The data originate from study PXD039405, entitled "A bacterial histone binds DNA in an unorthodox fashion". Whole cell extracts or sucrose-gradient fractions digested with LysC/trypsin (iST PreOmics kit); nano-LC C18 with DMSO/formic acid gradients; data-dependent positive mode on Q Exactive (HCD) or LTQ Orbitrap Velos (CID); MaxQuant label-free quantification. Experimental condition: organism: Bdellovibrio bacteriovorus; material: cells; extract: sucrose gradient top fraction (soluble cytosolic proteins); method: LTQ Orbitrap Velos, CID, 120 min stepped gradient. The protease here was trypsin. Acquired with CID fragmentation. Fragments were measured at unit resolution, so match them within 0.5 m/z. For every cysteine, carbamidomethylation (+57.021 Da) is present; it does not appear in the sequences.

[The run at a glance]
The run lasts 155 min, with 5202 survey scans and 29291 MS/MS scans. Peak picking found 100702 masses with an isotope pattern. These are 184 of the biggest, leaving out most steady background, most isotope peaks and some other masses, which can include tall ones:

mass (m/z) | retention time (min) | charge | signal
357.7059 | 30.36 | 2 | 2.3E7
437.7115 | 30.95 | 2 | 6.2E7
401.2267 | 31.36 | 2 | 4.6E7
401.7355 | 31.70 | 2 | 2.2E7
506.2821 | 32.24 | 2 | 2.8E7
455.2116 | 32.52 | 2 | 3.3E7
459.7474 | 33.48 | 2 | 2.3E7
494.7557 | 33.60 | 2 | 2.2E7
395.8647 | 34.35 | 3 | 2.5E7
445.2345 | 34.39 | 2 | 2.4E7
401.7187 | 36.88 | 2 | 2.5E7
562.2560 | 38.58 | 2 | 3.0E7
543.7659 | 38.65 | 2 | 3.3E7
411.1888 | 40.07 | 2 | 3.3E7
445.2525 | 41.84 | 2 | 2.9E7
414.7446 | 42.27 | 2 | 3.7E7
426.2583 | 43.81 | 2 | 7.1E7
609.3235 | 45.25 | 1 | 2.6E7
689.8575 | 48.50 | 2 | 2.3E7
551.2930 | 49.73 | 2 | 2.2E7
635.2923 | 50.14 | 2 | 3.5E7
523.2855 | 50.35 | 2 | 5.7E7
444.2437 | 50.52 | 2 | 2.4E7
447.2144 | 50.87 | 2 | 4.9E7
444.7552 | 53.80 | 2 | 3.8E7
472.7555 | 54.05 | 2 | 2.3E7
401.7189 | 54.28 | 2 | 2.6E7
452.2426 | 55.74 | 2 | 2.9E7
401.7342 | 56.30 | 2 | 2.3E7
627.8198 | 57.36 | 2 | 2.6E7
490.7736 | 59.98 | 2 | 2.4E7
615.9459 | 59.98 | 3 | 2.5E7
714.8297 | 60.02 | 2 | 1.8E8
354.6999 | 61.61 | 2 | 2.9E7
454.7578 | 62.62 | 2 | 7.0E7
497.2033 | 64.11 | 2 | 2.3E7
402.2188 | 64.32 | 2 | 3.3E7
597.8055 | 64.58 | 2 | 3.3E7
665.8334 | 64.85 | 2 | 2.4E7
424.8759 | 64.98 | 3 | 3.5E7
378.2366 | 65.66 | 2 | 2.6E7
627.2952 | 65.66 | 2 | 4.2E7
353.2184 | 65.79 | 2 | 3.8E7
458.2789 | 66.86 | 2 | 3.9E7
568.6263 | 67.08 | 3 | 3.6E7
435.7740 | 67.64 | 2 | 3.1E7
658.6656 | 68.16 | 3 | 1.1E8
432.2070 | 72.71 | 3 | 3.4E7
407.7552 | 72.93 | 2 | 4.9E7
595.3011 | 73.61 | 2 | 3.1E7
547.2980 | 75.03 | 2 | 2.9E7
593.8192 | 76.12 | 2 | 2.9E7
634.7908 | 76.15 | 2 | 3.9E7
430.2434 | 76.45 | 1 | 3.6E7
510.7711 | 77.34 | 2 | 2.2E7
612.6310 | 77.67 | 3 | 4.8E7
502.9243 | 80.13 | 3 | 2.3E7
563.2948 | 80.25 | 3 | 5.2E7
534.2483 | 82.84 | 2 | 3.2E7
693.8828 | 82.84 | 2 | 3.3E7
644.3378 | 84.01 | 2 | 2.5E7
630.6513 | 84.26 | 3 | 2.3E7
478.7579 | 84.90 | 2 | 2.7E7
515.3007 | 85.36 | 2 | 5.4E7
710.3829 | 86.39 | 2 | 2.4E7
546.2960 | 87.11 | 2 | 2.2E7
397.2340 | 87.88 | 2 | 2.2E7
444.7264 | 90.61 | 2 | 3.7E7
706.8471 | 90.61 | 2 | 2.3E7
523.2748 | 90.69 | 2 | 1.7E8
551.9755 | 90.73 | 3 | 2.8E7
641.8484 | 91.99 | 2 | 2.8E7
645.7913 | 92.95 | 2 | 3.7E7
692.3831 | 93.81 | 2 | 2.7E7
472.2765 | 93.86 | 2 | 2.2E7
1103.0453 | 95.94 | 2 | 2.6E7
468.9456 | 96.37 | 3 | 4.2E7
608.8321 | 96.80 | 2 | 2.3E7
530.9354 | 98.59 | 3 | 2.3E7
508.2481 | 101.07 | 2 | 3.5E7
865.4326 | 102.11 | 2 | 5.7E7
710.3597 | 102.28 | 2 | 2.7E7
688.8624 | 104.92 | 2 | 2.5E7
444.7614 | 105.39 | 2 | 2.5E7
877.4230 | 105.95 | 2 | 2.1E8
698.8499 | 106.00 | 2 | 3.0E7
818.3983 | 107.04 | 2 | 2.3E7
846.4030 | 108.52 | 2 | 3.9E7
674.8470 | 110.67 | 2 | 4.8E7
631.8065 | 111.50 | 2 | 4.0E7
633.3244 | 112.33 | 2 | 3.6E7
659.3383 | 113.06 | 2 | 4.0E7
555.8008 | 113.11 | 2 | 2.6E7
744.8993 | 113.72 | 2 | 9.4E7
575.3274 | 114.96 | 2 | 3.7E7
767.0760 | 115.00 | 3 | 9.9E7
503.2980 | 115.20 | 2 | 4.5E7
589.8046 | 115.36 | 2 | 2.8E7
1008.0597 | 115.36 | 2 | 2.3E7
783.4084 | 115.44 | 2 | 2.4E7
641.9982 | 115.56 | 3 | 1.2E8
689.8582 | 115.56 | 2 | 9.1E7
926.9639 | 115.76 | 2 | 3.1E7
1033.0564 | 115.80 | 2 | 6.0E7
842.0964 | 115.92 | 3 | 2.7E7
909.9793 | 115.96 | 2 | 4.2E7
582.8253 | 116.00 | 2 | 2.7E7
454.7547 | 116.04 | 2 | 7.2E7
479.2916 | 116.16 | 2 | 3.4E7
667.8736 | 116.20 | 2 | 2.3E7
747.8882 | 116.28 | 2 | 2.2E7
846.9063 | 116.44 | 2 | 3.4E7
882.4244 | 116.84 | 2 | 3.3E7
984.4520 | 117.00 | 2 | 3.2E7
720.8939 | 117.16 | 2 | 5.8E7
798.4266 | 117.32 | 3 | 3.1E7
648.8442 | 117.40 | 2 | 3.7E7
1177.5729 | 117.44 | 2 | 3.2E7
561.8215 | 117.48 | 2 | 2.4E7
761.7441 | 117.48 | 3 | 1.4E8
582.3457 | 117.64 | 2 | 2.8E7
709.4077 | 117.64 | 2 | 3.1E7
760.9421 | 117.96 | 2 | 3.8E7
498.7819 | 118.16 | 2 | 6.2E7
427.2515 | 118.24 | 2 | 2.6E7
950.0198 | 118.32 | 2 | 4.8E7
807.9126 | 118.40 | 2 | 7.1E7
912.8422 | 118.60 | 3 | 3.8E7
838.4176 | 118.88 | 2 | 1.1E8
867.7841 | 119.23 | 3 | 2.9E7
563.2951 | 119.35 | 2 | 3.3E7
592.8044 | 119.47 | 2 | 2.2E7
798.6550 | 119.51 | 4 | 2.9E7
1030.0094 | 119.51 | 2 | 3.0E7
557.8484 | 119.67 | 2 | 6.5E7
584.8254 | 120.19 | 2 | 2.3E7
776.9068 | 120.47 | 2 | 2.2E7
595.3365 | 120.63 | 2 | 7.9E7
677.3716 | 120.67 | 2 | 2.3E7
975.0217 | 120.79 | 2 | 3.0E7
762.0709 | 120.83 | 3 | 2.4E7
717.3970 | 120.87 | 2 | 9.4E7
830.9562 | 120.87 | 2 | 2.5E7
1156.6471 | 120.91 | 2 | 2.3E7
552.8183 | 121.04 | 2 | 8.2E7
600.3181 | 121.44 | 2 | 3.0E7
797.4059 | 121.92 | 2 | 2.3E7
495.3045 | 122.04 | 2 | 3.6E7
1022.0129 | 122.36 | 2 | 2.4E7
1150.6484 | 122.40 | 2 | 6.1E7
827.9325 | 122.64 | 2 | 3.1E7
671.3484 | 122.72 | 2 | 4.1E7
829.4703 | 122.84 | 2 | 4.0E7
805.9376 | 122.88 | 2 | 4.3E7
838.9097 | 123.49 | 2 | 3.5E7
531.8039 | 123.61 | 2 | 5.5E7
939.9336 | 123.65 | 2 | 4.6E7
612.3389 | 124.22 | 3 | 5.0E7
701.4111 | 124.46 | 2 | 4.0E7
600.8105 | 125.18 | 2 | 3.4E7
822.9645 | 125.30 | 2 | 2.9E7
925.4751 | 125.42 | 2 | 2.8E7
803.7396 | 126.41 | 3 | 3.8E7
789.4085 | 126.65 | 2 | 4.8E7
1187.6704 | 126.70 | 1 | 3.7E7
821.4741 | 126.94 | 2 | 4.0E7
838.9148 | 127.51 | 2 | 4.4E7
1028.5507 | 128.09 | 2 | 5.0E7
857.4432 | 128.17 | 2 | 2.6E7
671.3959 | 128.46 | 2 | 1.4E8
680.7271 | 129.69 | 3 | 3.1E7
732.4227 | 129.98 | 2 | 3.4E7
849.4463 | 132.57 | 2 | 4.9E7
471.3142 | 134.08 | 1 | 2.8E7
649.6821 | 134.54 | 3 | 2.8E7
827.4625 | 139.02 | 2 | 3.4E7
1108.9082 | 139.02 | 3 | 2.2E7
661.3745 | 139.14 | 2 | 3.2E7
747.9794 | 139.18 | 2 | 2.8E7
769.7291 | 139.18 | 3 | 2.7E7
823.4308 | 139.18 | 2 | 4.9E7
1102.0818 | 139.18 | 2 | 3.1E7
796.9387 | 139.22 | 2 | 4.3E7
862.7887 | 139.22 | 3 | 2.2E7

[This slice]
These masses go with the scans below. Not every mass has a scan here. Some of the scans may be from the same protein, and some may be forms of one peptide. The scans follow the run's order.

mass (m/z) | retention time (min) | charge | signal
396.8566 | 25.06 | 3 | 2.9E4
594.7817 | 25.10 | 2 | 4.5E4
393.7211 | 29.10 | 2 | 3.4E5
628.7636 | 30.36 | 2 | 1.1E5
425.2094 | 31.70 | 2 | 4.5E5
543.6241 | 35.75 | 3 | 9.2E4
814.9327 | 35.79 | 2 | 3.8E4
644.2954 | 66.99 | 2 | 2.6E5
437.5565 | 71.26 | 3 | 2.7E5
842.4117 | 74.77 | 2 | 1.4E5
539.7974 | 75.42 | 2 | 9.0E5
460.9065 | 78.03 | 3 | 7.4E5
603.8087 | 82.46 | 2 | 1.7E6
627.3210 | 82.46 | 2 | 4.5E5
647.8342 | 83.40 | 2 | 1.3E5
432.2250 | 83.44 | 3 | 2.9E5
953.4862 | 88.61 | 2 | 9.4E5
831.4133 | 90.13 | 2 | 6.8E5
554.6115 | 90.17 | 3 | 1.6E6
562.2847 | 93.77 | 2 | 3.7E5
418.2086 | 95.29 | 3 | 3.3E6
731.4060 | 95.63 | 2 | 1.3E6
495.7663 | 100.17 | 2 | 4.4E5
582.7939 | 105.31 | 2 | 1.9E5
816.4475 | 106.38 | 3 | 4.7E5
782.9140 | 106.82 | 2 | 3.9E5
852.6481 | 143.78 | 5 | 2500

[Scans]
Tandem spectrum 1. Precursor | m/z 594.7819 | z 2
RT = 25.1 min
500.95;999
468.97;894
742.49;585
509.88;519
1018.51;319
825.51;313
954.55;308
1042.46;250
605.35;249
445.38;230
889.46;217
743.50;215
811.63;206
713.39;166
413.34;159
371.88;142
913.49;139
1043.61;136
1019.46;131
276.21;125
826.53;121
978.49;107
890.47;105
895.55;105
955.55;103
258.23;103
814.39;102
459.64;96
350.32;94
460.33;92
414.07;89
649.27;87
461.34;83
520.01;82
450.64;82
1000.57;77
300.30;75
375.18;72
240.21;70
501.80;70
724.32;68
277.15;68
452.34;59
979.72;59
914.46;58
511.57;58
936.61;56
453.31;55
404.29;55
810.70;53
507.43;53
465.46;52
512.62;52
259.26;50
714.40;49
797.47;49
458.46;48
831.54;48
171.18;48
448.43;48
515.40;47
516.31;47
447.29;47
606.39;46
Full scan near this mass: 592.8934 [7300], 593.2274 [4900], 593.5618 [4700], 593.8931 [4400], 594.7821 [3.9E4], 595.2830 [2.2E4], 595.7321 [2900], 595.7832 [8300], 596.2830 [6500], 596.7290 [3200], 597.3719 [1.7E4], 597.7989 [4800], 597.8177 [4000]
First choice: AVEM(ox)HETVEK
Confidence in the match: almost certain, 99%
Peak annotations:
276.21 → y2+
375.18 → y3+
605.35 → y5+
742.49 → y6+
371.88 → y6++
889.46 → y7+
445.38 → y7++
1018.51 → y8+
509.88 → y8++
171.18 → b2+
300.30 → b3+
447.29 → b4+
713.39 → b6+
814.39 → b7+
913.49 → b8+
1042.46 → b9+
258.23 → y2-H2O+
724.32 → y6-H2O+
1000.57 → y8-H2O+
500.95 → y8-H2O++
606.39 → y5+ 13C
714.40 → b6+ 13C
743.50 → y6+ 13C
890.47 → y7+ 13C
914.46 → b8+ 13C
1019.46 → y8+ 13C
1043.61 → b9+ 13C

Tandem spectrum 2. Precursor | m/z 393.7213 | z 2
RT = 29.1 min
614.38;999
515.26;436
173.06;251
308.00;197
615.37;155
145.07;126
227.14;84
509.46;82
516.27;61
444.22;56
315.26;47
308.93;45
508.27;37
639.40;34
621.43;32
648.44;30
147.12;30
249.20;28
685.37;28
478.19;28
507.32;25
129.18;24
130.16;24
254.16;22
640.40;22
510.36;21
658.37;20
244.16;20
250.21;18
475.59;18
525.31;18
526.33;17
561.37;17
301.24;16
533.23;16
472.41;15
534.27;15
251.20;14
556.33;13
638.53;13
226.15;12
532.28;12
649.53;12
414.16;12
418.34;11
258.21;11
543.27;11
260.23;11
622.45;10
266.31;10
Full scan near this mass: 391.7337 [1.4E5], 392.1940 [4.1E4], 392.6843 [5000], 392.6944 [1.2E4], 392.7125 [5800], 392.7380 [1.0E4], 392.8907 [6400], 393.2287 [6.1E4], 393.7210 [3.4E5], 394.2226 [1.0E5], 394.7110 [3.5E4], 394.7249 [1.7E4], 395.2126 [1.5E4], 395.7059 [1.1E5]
First choice: TAVAEAPK
Confidence in the match: almost certain, 99%
Peak annotations:
147.12 → y1+
315.26 → y3+
515.26 → y5+
614.38 → y6+
308.00 → y6++
685.37 → y7+
173.06 → b2+
129.18 → y1-H2O+
227.14 → y2-NH3+
254.16 → b3-H2O+
145.07 → a2+
516.27 → y5+ 13C
615.37 → y6+ 13C

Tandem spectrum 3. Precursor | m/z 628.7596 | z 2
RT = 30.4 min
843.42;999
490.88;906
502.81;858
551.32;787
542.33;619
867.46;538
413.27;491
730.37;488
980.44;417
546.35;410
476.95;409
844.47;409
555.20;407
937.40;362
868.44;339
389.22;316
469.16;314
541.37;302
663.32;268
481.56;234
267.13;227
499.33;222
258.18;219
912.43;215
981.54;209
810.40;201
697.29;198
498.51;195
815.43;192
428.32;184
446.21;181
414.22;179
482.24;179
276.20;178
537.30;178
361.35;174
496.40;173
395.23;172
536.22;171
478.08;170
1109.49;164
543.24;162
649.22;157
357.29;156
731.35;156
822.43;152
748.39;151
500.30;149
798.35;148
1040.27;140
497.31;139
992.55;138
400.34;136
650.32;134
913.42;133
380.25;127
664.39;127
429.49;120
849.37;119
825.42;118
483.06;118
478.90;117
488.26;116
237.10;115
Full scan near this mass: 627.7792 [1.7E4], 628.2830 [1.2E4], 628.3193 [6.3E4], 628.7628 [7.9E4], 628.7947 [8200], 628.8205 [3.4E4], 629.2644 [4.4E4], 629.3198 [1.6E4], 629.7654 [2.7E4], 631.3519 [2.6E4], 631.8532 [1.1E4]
First choice: no reliable match

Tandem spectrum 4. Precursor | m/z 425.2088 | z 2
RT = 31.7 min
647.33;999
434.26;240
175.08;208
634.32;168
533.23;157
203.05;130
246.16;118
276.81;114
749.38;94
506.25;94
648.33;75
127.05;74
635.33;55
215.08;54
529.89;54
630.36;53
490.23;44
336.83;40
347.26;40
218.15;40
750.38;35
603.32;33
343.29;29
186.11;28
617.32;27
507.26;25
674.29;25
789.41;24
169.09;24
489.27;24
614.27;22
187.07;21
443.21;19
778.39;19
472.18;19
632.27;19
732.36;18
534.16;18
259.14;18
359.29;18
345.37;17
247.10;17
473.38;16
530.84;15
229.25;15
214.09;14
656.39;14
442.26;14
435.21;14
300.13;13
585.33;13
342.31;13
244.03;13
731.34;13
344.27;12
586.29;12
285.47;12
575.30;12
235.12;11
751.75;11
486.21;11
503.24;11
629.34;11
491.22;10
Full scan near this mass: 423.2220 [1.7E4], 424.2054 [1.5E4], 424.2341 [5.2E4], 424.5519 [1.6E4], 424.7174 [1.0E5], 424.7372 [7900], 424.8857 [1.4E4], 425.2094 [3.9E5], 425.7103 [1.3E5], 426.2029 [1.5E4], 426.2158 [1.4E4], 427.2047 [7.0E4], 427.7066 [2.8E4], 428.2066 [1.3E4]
First choice: AMNVSEAK
Confidence in the match: highly likely, 90%
Peak annotations:
218.15 → y2+
347.26 → y3+
434.26 → y4+
533.23 → y5+
647.33 → y6+
203.05 → b2+
630.36 → y6-NH3+
186.11 → b2-NH3+
614.27 → b6-H2O+
175.08 → a2+
435.21 → y4+ 13C
534.16 → y5+ 13C
648.33 → y6+ 13C

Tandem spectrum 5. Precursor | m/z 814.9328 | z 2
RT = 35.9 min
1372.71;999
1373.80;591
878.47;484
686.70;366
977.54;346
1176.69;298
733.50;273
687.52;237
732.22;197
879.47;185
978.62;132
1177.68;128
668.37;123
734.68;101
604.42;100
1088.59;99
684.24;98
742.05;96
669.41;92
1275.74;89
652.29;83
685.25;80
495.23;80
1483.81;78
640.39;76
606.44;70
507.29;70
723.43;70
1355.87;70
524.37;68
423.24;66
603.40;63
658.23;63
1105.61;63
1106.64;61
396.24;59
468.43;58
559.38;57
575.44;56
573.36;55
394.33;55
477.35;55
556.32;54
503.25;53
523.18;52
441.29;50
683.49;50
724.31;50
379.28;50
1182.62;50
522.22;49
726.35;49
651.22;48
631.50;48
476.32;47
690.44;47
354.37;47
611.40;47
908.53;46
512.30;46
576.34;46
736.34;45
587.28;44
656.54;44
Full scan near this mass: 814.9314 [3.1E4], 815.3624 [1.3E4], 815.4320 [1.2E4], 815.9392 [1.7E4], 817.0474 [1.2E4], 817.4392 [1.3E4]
First choice: KQPVAQVSSEQNSVK
Confidence in the match: almost certain, 99%
Peak annotations:
575.44 → y5+
396.24 → y7++
878.47 → y8+
977.54 → y9+
1105.61 → y10+
1176.69 → y11+
1275.74 → y12+
1372.71 → y13+
686.70 → y13++
354.37 → b3+
524.37 → b5+
652.29 → b6+
1182.62 → b11+
1088.59 → y10-NH3+
1483.81 → y14-NH3+
507.29 → b5-NH3+
733.50 → b7-H2O+
908.53 → b9-NH3+
742.05 → b14++ or y14-H2O++
734.68 → b7-H2O+ 13C
879.47 → y8+ 13C
978.62 → y9+ 13C
1177.68 → y11+ 13C
1373.80 → y13+ 13C

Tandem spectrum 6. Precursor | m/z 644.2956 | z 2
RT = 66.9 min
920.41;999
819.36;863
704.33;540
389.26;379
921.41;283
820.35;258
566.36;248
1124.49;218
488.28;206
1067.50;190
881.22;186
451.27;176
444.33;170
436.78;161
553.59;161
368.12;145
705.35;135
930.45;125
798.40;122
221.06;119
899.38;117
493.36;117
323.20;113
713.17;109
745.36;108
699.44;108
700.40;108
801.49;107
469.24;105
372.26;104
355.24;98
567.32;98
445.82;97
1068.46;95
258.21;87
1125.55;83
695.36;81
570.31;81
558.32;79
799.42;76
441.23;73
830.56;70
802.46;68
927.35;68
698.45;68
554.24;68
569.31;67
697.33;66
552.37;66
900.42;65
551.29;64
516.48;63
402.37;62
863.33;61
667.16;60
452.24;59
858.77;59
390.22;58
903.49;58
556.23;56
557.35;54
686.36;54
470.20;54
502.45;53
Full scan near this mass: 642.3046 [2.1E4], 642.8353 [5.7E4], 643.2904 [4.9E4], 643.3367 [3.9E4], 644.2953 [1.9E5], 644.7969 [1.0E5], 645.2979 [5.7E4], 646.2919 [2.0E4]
First choice: YGFTDESVNQK
Confidence in the match: almost certain, 99%
Peak annotations:
389.26 → y3+
488.28 → y4+
704.33 → y6+
819.36 → y7+
920.41 → y8+
1067.50 → y9+
1124.49 → y10+
221.06 → b2+
368.12 → b3+
469.24 → b4+
713.17 → b6+
899.38 → b8+
258.21 → y2-NH3+
372.26 → y3-NH3+
558.32 → y5-NH3+
686.36 → y6-H2O+
451.27 → b4-H2O+
441.23 → a4+
556.23 → a5+
390.22 → y3+ 13C
452.24 → b4-H2O+ 13C
705.35 → y6+ 13C
820.35 → y7+ 13C
900.42 → b8+ 13C
921.41 → y8+ 13C
1068.46 → y9+ 13C
1125.55 → y10+ 13C

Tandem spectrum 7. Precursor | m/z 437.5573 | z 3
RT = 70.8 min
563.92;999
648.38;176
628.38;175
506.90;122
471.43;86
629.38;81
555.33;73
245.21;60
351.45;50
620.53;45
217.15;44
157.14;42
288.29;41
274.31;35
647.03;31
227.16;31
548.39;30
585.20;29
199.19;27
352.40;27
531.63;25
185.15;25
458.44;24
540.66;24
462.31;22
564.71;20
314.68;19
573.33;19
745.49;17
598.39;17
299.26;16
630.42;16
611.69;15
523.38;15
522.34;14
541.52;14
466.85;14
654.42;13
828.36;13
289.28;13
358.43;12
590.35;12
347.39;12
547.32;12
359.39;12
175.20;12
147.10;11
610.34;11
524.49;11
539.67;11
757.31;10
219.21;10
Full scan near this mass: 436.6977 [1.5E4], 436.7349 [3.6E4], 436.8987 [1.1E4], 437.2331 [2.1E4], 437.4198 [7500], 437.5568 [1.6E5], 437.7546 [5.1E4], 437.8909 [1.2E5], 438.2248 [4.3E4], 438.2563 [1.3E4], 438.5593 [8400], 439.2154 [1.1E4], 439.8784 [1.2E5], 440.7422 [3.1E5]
First choice: ALNALAM(ox)YHYK
Confidence in the match: almost certain, 99%
Peak annotations:
471.43 → y7++
506.90 → y8++
563.92 → y9++
620.53 → y10++
185.15 → b2+
351.45 → b7++
157.14 → a2+

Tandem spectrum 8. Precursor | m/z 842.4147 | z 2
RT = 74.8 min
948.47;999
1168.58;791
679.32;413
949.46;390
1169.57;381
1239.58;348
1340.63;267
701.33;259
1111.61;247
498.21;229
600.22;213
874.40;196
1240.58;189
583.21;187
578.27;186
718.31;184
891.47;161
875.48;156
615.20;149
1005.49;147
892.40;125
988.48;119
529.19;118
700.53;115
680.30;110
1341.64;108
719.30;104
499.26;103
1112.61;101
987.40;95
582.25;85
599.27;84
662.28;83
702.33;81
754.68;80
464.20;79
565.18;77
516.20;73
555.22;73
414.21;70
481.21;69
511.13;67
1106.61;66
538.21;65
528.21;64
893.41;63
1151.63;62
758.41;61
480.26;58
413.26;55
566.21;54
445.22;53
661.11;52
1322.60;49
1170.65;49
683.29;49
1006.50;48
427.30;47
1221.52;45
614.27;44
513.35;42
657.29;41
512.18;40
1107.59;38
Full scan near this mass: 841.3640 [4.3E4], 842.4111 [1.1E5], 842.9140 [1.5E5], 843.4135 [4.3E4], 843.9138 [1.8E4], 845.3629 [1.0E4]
First choice: GTNATAGYGVITNTTDK
Confidence in the match: almost certain, 99%
Peak annotations:
464.20 → y4+
578.27 → y5+
679.32 → y6+
891.47 → y8+
948.47 → y9+
1111.61 → y10+
1168.58 → y11+
1239.58 → y12+
1340.63 → y13+
445.22 → b5+
516.20 → b6+
1005.49 → b11+
1106.61 → b12+
662.28 → y6-NH3+
1151.63 → y11-NH3+
1221.52 → y12-H2O+
1322.60 → y13-H2O+
427.30 → b5-H2O+
498.21 → b6-H2O+
555.22 → b7-H2O+
718.31 → b8-H2O+
987.40 → b11-H2O+
988.48 → b11-NH3+
874.40 → b10-H2O+ or y8-NH3+
680.30 → y6+ 13C
949.46 → y9+ 13C
1006.50 → b11+ 13C
1107.59 → b12+ 13C
1112.61 → y10+ 13C
1169.57 → y11+ 13C
1240.58 → y12+ 13C
1341.64 → y13+ 13C

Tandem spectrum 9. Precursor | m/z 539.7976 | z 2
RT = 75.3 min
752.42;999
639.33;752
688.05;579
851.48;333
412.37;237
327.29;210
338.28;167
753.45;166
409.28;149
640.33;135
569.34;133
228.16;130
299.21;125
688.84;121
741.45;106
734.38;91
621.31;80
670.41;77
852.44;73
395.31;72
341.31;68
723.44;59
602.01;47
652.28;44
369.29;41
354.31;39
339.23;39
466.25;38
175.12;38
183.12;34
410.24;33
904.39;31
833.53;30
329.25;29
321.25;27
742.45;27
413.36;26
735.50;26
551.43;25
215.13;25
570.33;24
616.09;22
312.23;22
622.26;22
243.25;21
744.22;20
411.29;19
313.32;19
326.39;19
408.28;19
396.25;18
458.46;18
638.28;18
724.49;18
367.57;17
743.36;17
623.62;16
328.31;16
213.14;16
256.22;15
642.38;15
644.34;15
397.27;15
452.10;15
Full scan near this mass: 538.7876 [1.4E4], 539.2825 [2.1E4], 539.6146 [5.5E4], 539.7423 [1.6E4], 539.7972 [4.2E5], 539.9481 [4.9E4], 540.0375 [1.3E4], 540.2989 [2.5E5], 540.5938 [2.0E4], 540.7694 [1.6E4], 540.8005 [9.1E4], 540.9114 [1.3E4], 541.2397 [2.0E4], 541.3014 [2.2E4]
First choice: AGVVLETAYR
Confidence in the match: almost certain, 99%
Peak annotations:
175.12 → y1+
338.28 → y2+
409.28 → y3+
639.33 → y5+
752.42 → y6+
851.48 → y7+
228.16 → b3+
327.29 → b4+
569.34 → b6+
670.41 → b7+
741.45 → b8+
904.39 → b9+
321.25 → y2-NH3+
621.31 → y5-H2O+
734.38 → y6-H2O+
833.53 → y7-H2O+
551.43 → b6-H2O+
723.44 → b8-H2O+
299.21 → a4+
412.37 → a5+
410.24 → y3+ 13C
570.33 → b6+ 13C
640.33 → y5+ 13C
724.49 → b8-H2O+ 13C
735.50 → y6-H2O+ 13C
742.45 → b8+ 13C
753.45 → y6+ 13C
852.44 → y7+ 13C

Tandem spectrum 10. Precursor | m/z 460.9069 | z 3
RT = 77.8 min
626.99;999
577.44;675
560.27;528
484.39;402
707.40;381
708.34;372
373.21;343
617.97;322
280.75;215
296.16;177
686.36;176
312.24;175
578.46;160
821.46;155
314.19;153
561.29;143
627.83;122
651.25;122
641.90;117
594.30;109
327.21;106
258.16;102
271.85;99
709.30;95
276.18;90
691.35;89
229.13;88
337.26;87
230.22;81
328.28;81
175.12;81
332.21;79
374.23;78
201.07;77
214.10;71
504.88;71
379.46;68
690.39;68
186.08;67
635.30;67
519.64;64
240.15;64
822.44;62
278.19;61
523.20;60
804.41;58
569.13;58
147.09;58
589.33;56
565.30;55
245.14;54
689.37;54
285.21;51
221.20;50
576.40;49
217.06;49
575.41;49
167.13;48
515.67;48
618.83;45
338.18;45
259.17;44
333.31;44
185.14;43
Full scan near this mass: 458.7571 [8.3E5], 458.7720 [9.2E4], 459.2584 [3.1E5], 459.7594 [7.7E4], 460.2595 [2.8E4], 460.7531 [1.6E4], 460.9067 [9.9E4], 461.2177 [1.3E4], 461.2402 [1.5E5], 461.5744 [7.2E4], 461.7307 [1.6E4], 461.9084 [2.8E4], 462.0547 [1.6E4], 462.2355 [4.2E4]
First choice: KPFYDGLTFHR
Confidence in the match: almost certain, 99%
Peak annotations:
175.12 → y1+
312.24 → y2+
560.27 → y4+
280.75 → y4++
337.26 → y5++
504.88 → y8++
626.99 → y10++
373.21 → b3+
651.25 → b5+
821.46 → b7+
617.97 → y10-H2O++
691.35 → b6-NH3+
804.41 → b7-NH3+
374.23 → b3+ 13C
561.29 → y4+ 13C
822.44 → b7+ 13C

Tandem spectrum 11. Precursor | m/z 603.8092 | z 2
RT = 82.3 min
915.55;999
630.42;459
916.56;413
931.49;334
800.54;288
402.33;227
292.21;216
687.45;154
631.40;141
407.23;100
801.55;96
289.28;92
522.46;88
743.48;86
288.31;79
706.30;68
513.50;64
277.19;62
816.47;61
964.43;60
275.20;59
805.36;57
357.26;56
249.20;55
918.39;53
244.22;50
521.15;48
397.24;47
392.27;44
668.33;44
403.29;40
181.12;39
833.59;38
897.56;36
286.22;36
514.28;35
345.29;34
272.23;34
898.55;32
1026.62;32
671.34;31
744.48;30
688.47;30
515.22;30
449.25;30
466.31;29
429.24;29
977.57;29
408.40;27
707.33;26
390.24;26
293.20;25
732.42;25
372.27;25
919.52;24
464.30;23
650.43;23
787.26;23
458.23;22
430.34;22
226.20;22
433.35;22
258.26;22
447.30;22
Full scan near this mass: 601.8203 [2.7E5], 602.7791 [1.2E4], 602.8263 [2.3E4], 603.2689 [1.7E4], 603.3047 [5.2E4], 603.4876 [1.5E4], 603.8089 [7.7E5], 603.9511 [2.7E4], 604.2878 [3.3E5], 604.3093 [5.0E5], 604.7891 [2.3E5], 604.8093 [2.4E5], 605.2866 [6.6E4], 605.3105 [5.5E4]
First choice: YQDGLEVINR
Confidence in the match: almost certain, 99%
Peak annotations:
289.28 → y2+
402.33 → y3+
630.42 → y5+
743.48 → y6+
372.27 → y6++
800.54 → y7+
915.55 → y8+
522.46 → y9++
292.21 → b2+
407.23 → b3+
464.30 → b4+
706.30 → b6+
805.36 → b7+
272.23 → y2-NH3+
897.56 → y8-H2O+
1026.62 → y9-NH3+
275.20 → b2-NH3+
390.24 → b3-NH3+
447.30 → b4-NH3+
403.29 → y3+ 13C
408.40 → b3+ 13C
631.40 → y5+ 13C
707.33 → b6+ 13C
744.48 → y6+ 13C
801.55 → y7+ 13C
916.56 → y8+ 13C

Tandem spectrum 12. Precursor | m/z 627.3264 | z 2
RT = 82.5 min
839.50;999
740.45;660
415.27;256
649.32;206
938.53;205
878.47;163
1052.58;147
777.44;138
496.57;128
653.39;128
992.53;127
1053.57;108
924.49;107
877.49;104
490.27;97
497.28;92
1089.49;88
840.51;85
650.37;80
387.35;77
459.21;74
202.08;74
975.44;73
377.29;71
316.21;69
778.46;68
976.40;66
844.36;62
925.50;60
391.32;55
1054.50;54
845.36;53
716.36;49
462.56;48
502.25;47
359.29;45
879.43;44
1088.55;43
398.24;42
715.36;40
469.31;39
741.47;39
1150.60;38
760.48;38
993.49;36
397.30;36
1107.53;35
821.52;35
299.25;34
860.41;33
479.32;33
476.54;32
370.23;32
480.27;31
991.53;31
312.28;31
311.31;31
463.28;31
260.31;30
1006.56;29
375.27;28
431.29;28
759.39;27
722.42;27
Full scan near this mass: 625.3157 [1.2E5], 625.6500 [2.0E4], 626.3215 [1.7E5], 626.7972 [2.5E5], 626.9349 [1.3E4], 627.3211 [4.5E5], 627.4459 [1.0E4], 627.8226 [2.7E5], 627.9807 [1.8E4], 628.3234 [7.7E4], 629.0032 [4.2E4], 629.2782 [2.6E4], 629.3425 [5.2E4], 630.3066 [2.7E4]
First choice: NSNVVSYIETK
Confidence in the match: highly likely, 90%
Peak annotations:
377.29 → y3+
490.27 → y4+
653.39 → y5+
740.45 → y6+
839.50 → y7+
938.53 → y8+
1052.58 → y9+
202.08 → b2+
316.21 → b3+
415.27 → b4+
877.49 → b8+
1006.56 → b9+
1107.53 → b10+
359.29 → y3-H2O+
722.42 → y6-H2O+
821.52 → y7-H2O+
299.25 → b3-NH3+
397.30 → b4-H2O+
398.24 → b4-NH3+
497.28 → b5-NH3+
860.41 → b8-NH3+
1089.49 → b10-H2O+
741.47 → y6+ 13C
840.51 → y7+ 13C
1053.57 → y9+ 13C

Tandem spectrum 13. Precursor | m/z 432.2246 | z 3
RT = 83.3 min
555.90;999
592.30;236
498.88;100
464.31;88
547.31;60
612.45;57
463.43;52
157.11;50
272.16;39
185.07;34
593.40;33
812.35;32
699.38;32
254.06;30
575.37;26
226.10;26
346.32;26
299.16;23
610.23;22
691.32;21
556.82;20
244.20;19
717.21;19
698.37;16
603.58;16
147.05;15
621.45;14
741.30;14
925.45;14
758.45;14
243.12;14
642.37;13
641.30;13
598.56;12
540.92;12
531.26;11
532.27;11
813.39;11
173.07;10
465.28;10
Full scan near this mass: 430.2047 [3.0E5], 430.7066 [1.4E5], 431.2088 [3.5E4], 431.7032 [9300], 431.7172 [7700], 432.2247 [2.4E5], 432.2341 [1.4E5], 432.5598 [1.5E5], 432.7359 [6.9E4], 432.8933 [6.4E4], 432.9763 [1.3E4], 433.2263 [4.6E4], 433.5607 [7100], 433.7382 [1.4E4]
Relative to scan 7, this peptide measures about 16.00 Da lighter. Shared peaks include that scan's b2+. Moved by the same mass, divided by the ion's charge: scan 7's y7++ to 463.43, y8++ to 498.88, y9++ to 555.90, y10++ to 612.45.
First choice: ALNALAMYHYK
Confidence in the match: almost certain, 99%
Peak annotations:
610.23 → y4+
812.35 → y6+
463.43 → y7++
498.88 → y8++
555.90 → y9++
612.45 → y10++
185.07 → b2+
299.16 → b3+
592.30 → y4-H2O+
157.11 → a2+
593.40 → y4-H2O+ 13C
813.39 → y6+ 13C

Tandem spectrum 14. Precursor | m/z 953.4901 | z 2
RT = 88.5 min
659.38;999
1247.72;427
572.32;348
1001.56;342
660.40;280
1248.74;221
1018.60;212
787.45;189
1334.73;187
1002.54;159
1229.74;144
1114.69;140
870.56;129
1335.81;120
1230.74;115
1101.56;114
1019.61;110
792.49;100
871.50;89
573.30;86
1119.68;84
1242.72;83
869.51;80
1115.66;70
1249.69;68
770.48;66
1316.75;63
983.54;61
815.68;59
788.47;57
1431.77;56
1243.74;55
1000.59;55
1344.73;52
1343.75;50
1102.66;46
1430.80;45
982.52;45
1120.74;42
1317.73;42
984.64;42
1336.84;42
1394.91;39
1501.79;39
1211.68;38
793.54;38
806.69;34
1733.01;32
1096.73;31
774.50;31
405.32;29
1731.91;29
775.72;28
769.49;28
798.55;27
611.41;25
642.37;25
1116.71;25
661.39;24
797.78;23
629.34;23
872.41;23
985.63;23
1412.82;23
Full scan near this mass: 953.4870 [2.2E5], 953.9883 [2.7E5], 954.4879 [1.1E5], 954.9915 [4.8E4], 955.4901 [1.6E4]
First choice: IYQASTQILTQSPNDAR
Confidence in the match: almost certain, 99%
Peak annotations:
572.32 → y5+
659.38 → y6+
787.45 → y7+
1001.56 → y9+
1114.69 → y10+
1242.72 → y11+
1343.75 → y12+
1430.80 → y13+
1501.79 → y14+
815.68 → y15++
405.32 → b3+
792.49 → b7+
1018.60 → b9+
1119.68 → b10+
1247.72 → b11+
1334.73 → b12+
1431.77 → b13+
1731.91 → b16+
642.37 → y6-NH3+
769.49 → y7-H2O+
770.48 → y7-NH3+
870.56 → y8-H2O+
983.54 → y9-H2O+
1096.73 → y10-H2O+
1412.82 → y13-H2O+
774.50 → b7-H2O+
1000.59 → b9-H2O+
1101.56 → b10-H2O+
1229.74 → b11-H2O+
1316.75 → b12-H2O+
573.30 → y5+ 13C
660.40 → y6+ 13C
788.47 → y7+ 13C
793.54 → b7+ 13C
984.64 → y9-H2O+ 13C
1002.54 → y9+ 13C
1019.61 → b9+ 13C
1115.66 → y10+ 13C
1120.74 → b10+ 13C
1243.74 → y11+ 13C
1248.74 → b11+ 13C
1335.81 → b12+ 13C
1344.73 → y12+ 13C
1733.01 → b16+ 13C

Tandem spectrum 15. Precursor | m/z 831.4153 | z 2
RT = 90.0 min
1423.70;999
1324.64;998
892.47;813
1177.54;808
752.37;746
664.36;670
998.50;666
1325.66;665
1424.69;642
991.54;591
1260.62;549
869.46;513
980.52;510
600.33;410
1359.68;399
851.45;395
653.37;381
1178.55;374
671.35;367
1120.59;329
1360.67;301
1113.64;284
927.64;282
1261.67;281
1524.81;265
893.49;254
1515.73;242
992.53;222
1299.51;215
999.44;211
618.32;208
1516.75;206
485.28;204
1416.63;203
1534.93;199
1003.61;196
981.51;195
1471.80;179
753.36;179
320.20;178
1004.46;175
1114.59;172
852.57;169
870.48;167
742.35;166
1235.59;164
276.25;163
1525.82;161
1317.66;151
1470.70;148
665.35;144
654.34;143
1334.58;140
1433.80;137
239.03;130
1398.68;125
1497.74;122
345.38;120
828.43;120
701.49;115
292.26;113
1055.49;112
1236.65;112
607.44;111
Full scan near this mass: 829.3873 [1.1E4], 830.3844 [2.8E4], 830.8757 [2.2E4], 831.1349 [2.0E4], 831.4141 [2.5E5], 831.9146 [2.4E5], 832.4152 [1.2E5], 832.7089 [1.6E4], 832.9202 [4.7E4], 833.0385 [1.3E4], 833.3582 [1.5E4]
First choice: HTVFGEVVEGM(ox)DVVK
Confidence in the match: almost certain, 99%
Peak annotations:
345.38 → y3+
607.44 → y5+
664.36 → y6+
892.47 → y8+
991.54 → y9+
1120.59 → y10+
1177.54 → y11+
1324.64 → y12+
1423.70 → y13+
1524.81 → y14+
239.03 → b2+
485.28 → b4+
671.35 → b6+
869.46 → b8+
998.50 → b9+
1055.49 → b10+
1317.66 → b12+
1416.63 → b13+
1515.73 → b14+
320.20 → b3-H2O+
653.37 → b6-H2O+
752.37 → b7-H2O+
851.45 → b8-H2O+
980.52 → b9-H2O+
1299.51 → b12-H2O+
1398.68 → b13-H2O+
1497.74 → b14-H2O+
654.34 → b6-H2O+ 13C
665.35 → y6+ 13C
753.36 → b7-H2O+ 13C
852.57 → b8-H2O+ 13C
870.48 → b8+ 13C
893.49 → y8+ 13C
981.51 → b9-H2O+ 13C
992.53 → y9+ 13C
999.44 → b9+ 13C
1178.55 → y11+ 13C
1325.66 → y12+ 13C
1424.69 → y13+ 13C
1516.75 → b14+ 13C
1525.82 → y14+ 13C

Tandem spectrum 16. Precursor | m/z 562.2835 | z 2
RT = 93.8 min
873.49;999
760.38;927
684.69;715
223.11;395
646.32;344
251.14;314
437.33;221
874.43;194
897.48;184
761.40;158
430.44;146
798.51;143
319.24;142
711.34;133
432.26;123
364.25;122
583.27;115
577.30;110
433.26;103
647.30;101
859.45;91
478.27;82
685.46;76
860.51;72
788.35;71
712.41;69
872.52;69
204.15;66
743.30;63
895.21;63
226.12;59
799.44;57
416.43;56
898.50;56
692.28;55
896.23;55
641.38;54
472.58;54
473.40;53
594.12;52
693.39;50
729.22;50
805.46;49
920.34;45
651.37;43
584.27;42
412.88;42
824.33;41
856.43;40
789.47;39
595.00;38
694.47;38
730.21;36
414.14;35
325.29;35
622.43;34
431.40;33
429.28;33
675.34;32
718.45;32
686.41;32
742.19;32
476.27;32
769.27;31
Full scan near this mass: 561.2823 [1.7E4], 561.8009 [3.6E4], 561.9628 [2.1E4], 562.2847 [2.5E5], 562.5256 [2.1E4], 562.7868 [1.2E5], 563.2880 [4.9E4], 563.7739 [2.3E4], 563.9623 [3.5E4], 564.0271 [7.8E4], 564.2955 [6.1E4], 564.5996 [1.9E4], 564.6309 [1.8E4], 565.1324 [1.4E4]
First choice: SYLNVDIDGK
Confidence in the match: almost certain, 99%
Peak annotations:
204.15 → y2+
319.24 → y3+
432.26 → y4+
646.32 → y6+
760.38 → y7+
873.49 → y8+
437.33 → y8++
251.14 → b2+
364.25 → b3+
478.27 → b4+
577.30 → b5+
692.28 → b6+
805.46 → b7+
856.43 → y8-NH3+
675.34 → b6-NH3+
788.35 → b7-NH3+
223.11 → a2+
647.30 → y6+ 13C
761.40 → y7+ 13C
789.47 → b7-NH3+ 13C
874.43 → y8+ 13C

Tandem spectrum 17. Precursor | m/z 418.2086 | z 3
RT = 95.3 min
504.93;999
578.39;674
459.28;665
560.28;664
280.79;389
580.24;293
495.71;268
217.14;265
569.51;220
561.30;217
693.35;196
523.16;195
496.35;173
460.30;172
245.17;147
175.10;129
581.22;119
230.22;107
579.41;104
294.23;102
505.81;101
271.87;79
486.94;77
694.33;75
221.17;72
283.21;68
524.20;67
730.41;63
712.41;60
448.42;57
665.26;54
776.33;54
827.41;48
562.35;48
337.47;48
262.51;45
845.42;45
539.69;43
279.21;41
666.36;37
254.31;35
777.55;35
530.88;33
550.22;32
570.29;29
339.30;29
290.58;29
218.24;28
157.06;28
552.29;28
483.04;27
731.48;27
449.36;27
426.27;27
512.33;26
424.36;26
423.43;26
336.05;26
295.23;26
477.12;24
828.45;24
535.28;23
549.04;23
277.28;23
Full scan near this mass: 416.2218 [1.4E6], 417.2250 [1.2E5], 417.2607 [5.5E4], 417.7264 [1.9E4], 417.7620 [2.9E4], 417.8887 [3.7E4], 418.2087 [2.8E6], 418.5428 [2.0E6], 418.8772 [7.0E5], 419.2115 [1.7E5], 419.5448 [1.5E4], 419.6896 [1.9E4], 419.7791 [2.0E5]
Against scan 10, this peptide measures about 128.09 Da lighter. Shared peaks include that scan's y1+, y4+, y4++ and y8++. Shifted by that mass: scan 10's b3+ to 245.17 (b2+ here), b5+ to 523.16 (b4+ here), b7+ to 693.35 (b6+ here).
First choice: PFYDGLTFHR
Confidence in the match: almost certain, 99%
Peak annotations:
175.10 → y1+
459.28 → y3+
230.22 → y3++
560.28 → y4+
280.79 → y4++
730.41 → y6+
845.42 → y7+
504.93 → y8++
578.39 → y9++
245.17 → b2+
523.16 → b4+
580.24 → b5+
290.58 → b5++
693.35 → b6+
294.23 → y2-H2O+
495.71 → y8-H2O++
569.51 → y9-H2O++
776.33 → b7-H2O+
217.14 → a2+
460.30 → y3+ 13C
524.20 → b4+ 13C
561.30 → y4+ 13C
581.22 → b5+ 13C
694.33 → b6+ 13C
731.48 → y6+ 13C

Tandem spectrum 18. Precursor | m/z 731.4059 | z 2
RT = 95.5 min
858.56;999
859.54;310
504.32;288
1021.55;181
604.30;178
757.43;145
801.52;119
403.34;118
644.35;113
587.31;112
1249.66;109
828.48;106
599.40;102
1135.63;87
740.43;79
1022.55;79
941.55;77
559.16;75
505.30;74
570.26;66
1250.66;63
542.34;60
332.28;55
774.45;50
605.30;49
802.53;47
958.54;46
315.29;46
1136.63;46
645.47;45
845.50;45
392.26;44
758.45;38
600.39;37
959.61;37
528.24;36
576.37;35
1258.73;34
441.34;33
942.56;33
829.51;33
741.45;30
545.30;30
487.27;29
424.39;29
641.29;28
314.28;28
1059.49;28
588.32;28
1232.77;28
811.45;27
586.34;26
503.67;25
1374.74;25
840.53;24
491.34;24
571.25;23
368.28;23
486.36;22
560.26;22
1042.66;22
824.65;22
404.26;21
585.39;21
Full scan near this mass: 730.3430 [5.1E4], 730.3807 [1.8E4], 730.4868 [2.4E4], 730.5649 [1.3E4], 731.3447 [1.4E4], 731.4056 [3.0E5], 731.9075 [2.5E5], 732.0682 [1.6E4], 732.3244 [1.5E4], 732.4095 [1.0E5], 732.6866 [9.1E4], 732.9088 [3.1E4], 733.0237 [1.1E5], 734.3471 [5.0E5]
First choice: VLNNYGIALTAQGK
Confidence in the match: almost certain, 99%
Peak annotations:
332.28 → y3+
403.34 → y4+
504.32 → y5+
801.52 → y8+
858.56 → y9+
1021.55 → y10+
1135.63 → y11+
1249.66 → y12+
441.34 → b4+
604.30 → b5+
774.45 → b7+
845.50 → b8+
958.54 → b9+
1059.49 → b10+
1258.73 → b12+
314.28 → y3-H2O+
315.29 → y3-NH3+
486.36 → y5-H2O+
487.27 → y5-NH3+
599.40 → y6-H2O+
840.53 → y9-H2O+
424.39 → b4-NH3+
586.34 → b5-H2O+
587.31 → b5-NH3+
644.35 → b6-NH3+
757.43 → b7-NH3+
828.48 → b8-NH3+
941.55 → b9-NH3+
1042.66 → b10-NH3+
576.37 → a5+
404.26 → y4+ 13C
505.30 → y5+ 13C
588.32 → b5-NH3+ 13C
605.30 → b5+ 13C
645.47 → b6-NH3+ 13C
758.45 → b7-NH3+ 13C
802.53 → y8+ 13C
829.51 → b8-NH3+ 13C
859.54 → y9+ 13C
942.56 → b9-NH3+ 13C
1022.55 → y10+ 13C
1136.63 → y11+ 13C
1250.66 → y12+ 13C

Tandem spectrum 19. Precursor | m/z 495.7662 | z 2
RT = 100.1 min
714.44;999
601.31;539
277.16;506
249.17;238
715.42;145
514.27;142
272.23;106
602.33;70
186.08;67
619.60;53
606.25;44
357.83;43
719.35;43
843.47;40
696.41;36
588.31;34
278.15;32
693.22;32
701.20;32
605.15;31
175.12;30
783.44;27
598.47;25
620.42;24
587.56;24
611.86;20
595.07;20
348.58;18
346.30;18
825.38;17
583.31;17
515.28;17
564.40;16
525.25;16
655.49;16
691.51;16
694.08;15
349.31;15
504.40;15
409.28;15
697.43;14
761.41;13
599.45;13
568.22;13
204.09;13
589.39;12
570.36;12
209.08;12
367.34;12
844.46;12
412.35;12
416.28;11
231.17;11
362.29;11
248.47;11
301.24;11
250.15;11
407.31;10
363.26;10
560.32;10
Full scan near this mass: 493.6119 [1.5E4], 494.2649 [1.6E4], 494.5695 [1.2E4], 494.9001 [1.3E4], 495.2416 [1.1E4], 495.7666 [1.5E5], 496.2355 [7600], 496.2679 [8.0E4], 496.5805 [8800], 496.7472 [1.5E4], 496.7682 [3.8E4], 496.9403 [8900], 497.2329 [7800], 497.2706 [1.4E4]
First choice: FELSEIPR
Confidence in the match: almost certain, 99%
Peak annotations:
175.12 → y1+
272.23 → y2+
514.27 → y4+
601.31 → y5+
714.44 → y6+
357.83 → y6++
843.47 → y7+
277.16 → b2+
606.25 → b5+
719.35 → b6+
696.41 → y6-H2O+
588.31 → b5-H2O+
249.17 → a2+
515.28 → y4+ 13C
589.39 → b5-H2O+ 13C
602.33 → y5+ 13C
715.42 → y6+ 13C
844.46 → y7+ 13C

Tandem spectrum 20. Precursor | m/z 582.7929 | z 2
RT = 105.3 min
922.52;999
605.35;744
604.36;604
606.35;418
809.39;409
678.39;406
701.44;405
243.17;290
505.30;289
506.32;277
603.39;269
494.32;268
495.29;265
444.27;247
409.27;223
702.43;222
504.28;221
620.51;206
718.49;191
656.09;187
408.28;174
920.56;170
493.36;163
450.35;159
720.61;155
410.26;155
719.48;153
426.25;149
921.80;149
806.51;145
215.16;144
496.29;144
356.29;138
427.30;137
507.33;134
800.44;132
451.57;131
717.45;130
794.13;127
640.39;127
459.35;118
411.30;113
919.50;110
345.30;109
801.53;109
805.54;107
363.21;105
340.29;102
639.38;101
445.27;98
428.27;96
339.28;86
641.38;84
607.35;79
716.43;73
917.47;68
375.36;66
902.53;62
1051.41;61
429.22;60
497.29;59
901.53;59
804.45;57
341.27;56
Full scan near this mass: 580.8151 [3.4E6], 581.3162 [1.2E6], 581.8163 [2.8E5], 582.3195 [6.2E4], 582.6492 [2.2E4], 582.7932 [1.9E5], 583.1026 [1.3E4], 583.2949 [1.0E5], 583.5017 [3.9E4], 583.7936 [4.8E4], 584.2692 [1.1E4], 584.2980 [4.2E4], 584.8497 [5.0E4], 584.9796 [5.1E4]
First choice: LELMDISDTK
Confidence in the match: almost certain, 99%
Peak annotations:
363.21 → y3+
450.35 → y4+
678.39 → y6+
809.39 → y7+
922.52 → y8+
1051.41 → y9+
243.17 → b2+
356.29 → b3+
917.47 → b8+
215.16 → a2+
459.35 → a4+

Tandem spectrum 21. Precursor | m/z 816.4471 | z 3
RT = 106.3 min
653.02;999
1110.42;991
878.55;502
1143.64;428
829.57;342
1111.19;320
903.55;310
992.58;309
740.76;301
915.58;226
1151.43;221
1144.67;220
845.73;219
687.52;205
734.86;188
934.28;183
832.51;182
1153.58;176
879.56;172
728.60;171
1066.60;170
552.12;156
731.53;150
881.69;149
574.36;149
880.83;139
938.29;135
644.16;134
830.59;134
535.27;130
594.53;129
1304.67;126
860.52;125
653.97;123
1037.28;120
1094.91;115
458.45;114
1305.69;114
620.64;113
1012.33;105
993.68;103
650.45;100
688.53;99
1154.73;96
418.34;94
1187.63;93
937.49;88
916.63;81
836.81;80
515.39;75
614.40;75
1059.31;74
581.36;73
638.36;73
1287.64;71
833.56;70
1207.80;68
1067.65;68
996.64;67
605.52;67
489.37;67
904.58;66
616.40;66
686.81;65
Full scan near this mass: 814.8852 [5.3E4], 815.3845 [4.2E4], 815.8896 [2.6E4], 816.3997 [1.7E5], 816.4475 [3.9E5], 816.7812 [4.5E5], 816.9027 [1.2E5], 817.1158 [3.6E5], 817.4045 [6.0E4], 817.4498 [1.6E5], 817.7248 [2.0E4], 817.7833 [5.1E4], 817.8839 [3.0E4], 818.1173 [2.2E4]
First choice: VEPVRPVTPPAPSQYAALNEAIK
Confidence in the match: almost certain, 99%
Peak annotations:
574.36 → y5+
687.52 → y6+
829.57 → y8+
992.58 → y9+
1207.80 → y11+
1304.67 → y12+
653.02 → y12++
934.28 → y18++
1012.33 → y19++
1110.42 → y21++
740.76 → y21+++
581.36 → b5+
878.55 → b8+
1143.64 → b11+
728.60 → b14++
845.73 → b16++
937.49 → b18++
1059.31 → b20++
1094.91 → b21++
1151.43 → b22++
1287.64 → y12-NH3+
860.52 → b8-H2O+
650.45 → a6+
830.59 → y8+ 13C
879.56 → b8+ 13C
993.68 → y9+ 13C
1144.67 → b11+ 13C
1305.69 → y12+ 13C

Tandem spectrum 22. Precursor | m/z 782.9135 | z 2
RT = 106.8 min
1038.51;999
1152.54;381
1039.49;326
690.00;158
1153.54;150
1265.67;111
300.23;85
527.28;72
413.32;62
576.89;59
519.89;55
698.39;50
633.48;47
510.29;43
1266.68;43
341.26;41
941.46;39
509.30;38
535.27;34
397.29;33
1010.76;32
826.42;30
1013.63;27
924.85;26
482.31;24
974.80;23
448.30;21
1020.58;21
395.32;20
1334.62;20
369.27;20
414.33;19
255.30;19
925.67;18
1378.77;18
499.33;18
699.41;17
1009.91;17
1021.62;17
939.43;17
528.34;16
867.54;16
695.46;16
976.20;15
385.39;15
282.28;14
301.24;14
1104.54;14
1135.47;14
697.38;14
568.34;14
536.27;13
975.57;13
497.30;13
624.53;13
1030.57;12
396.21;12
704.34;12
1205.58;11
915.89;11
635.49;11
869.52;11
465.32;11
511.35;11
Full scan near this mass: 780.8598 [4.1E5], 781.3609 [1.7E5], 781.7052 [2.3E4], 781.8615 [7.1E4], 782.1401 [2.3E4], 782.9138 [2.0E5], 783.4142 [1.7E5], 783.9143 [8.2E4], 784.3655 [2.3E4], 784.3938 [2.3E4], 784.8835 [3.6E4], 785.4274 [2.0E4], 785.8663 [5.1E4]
First choice: SVILNPDQYSSLTK
Confidence in the match: almost certain, 99%
Peak annotations:
448.30 → y4+
535.27 → y5+
698.39 → y6+
826.42 → y7+
941.46 → y8+
1038.51 → y9+
519.89 → y9++
1152.54 → y10+
576.89 → y10++
1265.67 → y11+
633.48 → y11++
690.00 → y12++
300.23 → b3+
413.32 → b4+
527.28 → b5+
1030.57 → b9+
1020.58 → y9-H2O+
395.32 → b4-H2O+
509.30 → b5-H2O+
510.29 → b5-NH3+
1013.63 → b9-NH3+
414.33 → b4+ 13C
511.35 → b5-NH3+ 13C
528.34 → b5+ 13C
536.27 → y5+ 13C
699.41 → y6+ 13C
1021.62 → y9-H2O+ 13C
1039.49 → y9+ 13C
1153.54 → y10+ 13C
1266.68 → y11+ 13C

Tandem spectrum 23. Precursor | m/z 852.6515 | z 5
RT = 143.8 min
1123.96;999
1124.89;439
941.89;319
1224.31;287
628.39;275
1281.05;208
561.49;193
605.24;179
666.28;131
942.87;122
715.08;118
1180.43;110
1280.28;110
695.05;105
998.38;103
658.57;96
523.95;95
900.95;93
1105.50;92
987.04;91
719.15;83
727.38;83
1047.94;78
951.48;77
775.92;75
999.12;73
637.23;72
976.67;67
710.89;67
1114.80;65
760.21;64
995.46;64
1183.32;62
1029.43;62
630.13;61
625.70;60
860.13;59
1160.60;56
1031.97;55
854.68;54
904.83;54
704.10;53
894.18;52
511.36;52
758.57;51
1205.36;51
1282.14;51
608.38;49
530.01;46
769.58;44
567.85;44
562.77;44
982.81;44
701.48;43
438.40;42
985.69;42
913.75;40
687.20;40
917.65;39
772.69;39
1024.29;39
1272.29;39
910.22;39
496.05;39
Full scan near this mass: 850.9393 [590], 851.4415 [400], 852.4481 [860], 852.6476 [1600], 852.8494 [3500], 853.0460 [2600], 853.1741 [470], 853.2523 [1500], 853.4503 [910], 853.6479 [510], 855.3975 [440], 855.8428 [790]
First choice: unassigned

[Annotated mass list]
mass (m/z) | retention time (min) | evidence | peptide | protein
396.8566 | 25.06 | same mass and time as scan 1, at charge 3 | AVEM(ox)HETVEK | Copper chaperone PCu(A)C (Q6MID7)
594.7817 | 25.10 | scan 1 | AVEM(ox)HETVEK | Copper chaperone PCu(A)C (Q6MID7)
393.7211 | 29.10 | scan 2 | TAVAEAPK | aglT
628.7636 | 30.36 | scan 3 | unlabelled | -
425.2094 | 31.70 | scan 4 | AMNVSEAK | rbpA
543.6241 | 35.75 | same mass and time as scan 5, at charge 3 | KQPVAQVSSEQNSVK | Uncharacterized protein (Q6MKF8)
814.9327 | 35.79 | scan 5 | KQPVAQVSSEQNSVK | Uncharacterized protein (Q6MKF8)
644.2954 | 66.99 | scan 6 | YGFTDESVNQK | Uncharacterized protein (Q6MKF8)
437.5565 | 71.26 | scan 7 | ALNALAM(ox)YHYK | aglT
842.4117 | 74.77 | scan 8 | GTNATAGYGVITNTTDK | Copper chaperone PCu(A)C (Q6MID7)
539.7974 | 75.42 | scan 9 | AGVVLETAYR | aglT
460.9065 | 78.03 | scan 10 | KPFYDGLTFHR | ppiA
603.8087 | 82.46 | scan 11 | YQDGLEVINR | aglT
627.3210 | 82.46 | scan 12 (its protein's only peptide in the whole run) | NSNVVSYIETK | Uncharacterized protein (Q6MNP4) (rests on one peptide)
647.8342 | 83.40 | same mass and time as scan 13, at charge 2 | ALNALAMYHYK | aglT
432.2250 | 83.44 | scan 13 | ALNALAMYHYK | aglT
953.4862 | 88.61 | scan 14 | IYQASTQILTQSPNDAR | aglT
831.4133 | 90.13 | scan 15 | HTVFGEVVEGM(ox)DVVK | ppiA
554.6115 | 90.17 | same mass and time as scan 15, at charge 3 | HTVFGEVVEGM(ox)DVVK | ppiA
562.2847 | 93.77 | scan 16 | SYLNVDIDGK | Uncharacterized protein (Q6MKF8)
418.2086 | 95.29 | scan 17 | PFYDGLTFHR | ppiA
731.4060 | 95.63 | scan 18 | VLNNYGIALTAQGK | aglT
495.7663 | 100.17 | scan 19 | FELSEIPR | Uncharacterized protein (Q6MKF8)
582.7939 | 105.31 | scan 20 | LELMDISDTK | Uncharacterized protein (Q6MKF8)
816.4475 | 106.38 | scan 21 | VEPVRPVTPPAPSQYAALNEAIK | aglT
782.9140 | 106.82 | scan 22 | SVILNPDQYSSLTK | Uncharacterized protein (Q6MKF8)
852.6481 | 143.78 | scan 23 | unlabelled | -

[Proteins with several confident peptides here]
- Scans 1 and 8: 2 peptides of Copper chaperone PCu(A)C (Bd3224, Q6MID7). These scans cover residues 37-53 and 67-76 of its 152 residues.
- Scans 2, 7, 9, 11, 13, 14, 18 and 21: 7 peptides of Adventurous gliding motility protein T (aglT, Q6MPL6). These scans cover residues 30-37, 49-71, 78-105, 180-189, 197-210 and 246-255 of its 281 residues.
- Scans 5, 6, 16, 19, 20 and 22: 6 peptides of Uncharacterized protein (Bd2436, Q6MKF8). These scans cover residues 315-324, 342-355, 395-402, 428-442, 466-475 and 673-683 of its 699 residues.
- Scans 10, 15 and 17: 3 peptides of Peptidyl-prolyl cis-trans isomerase (ppiA, Q6MRB4). These scans cover residues 92-102 and 171-185 of its 211 residues.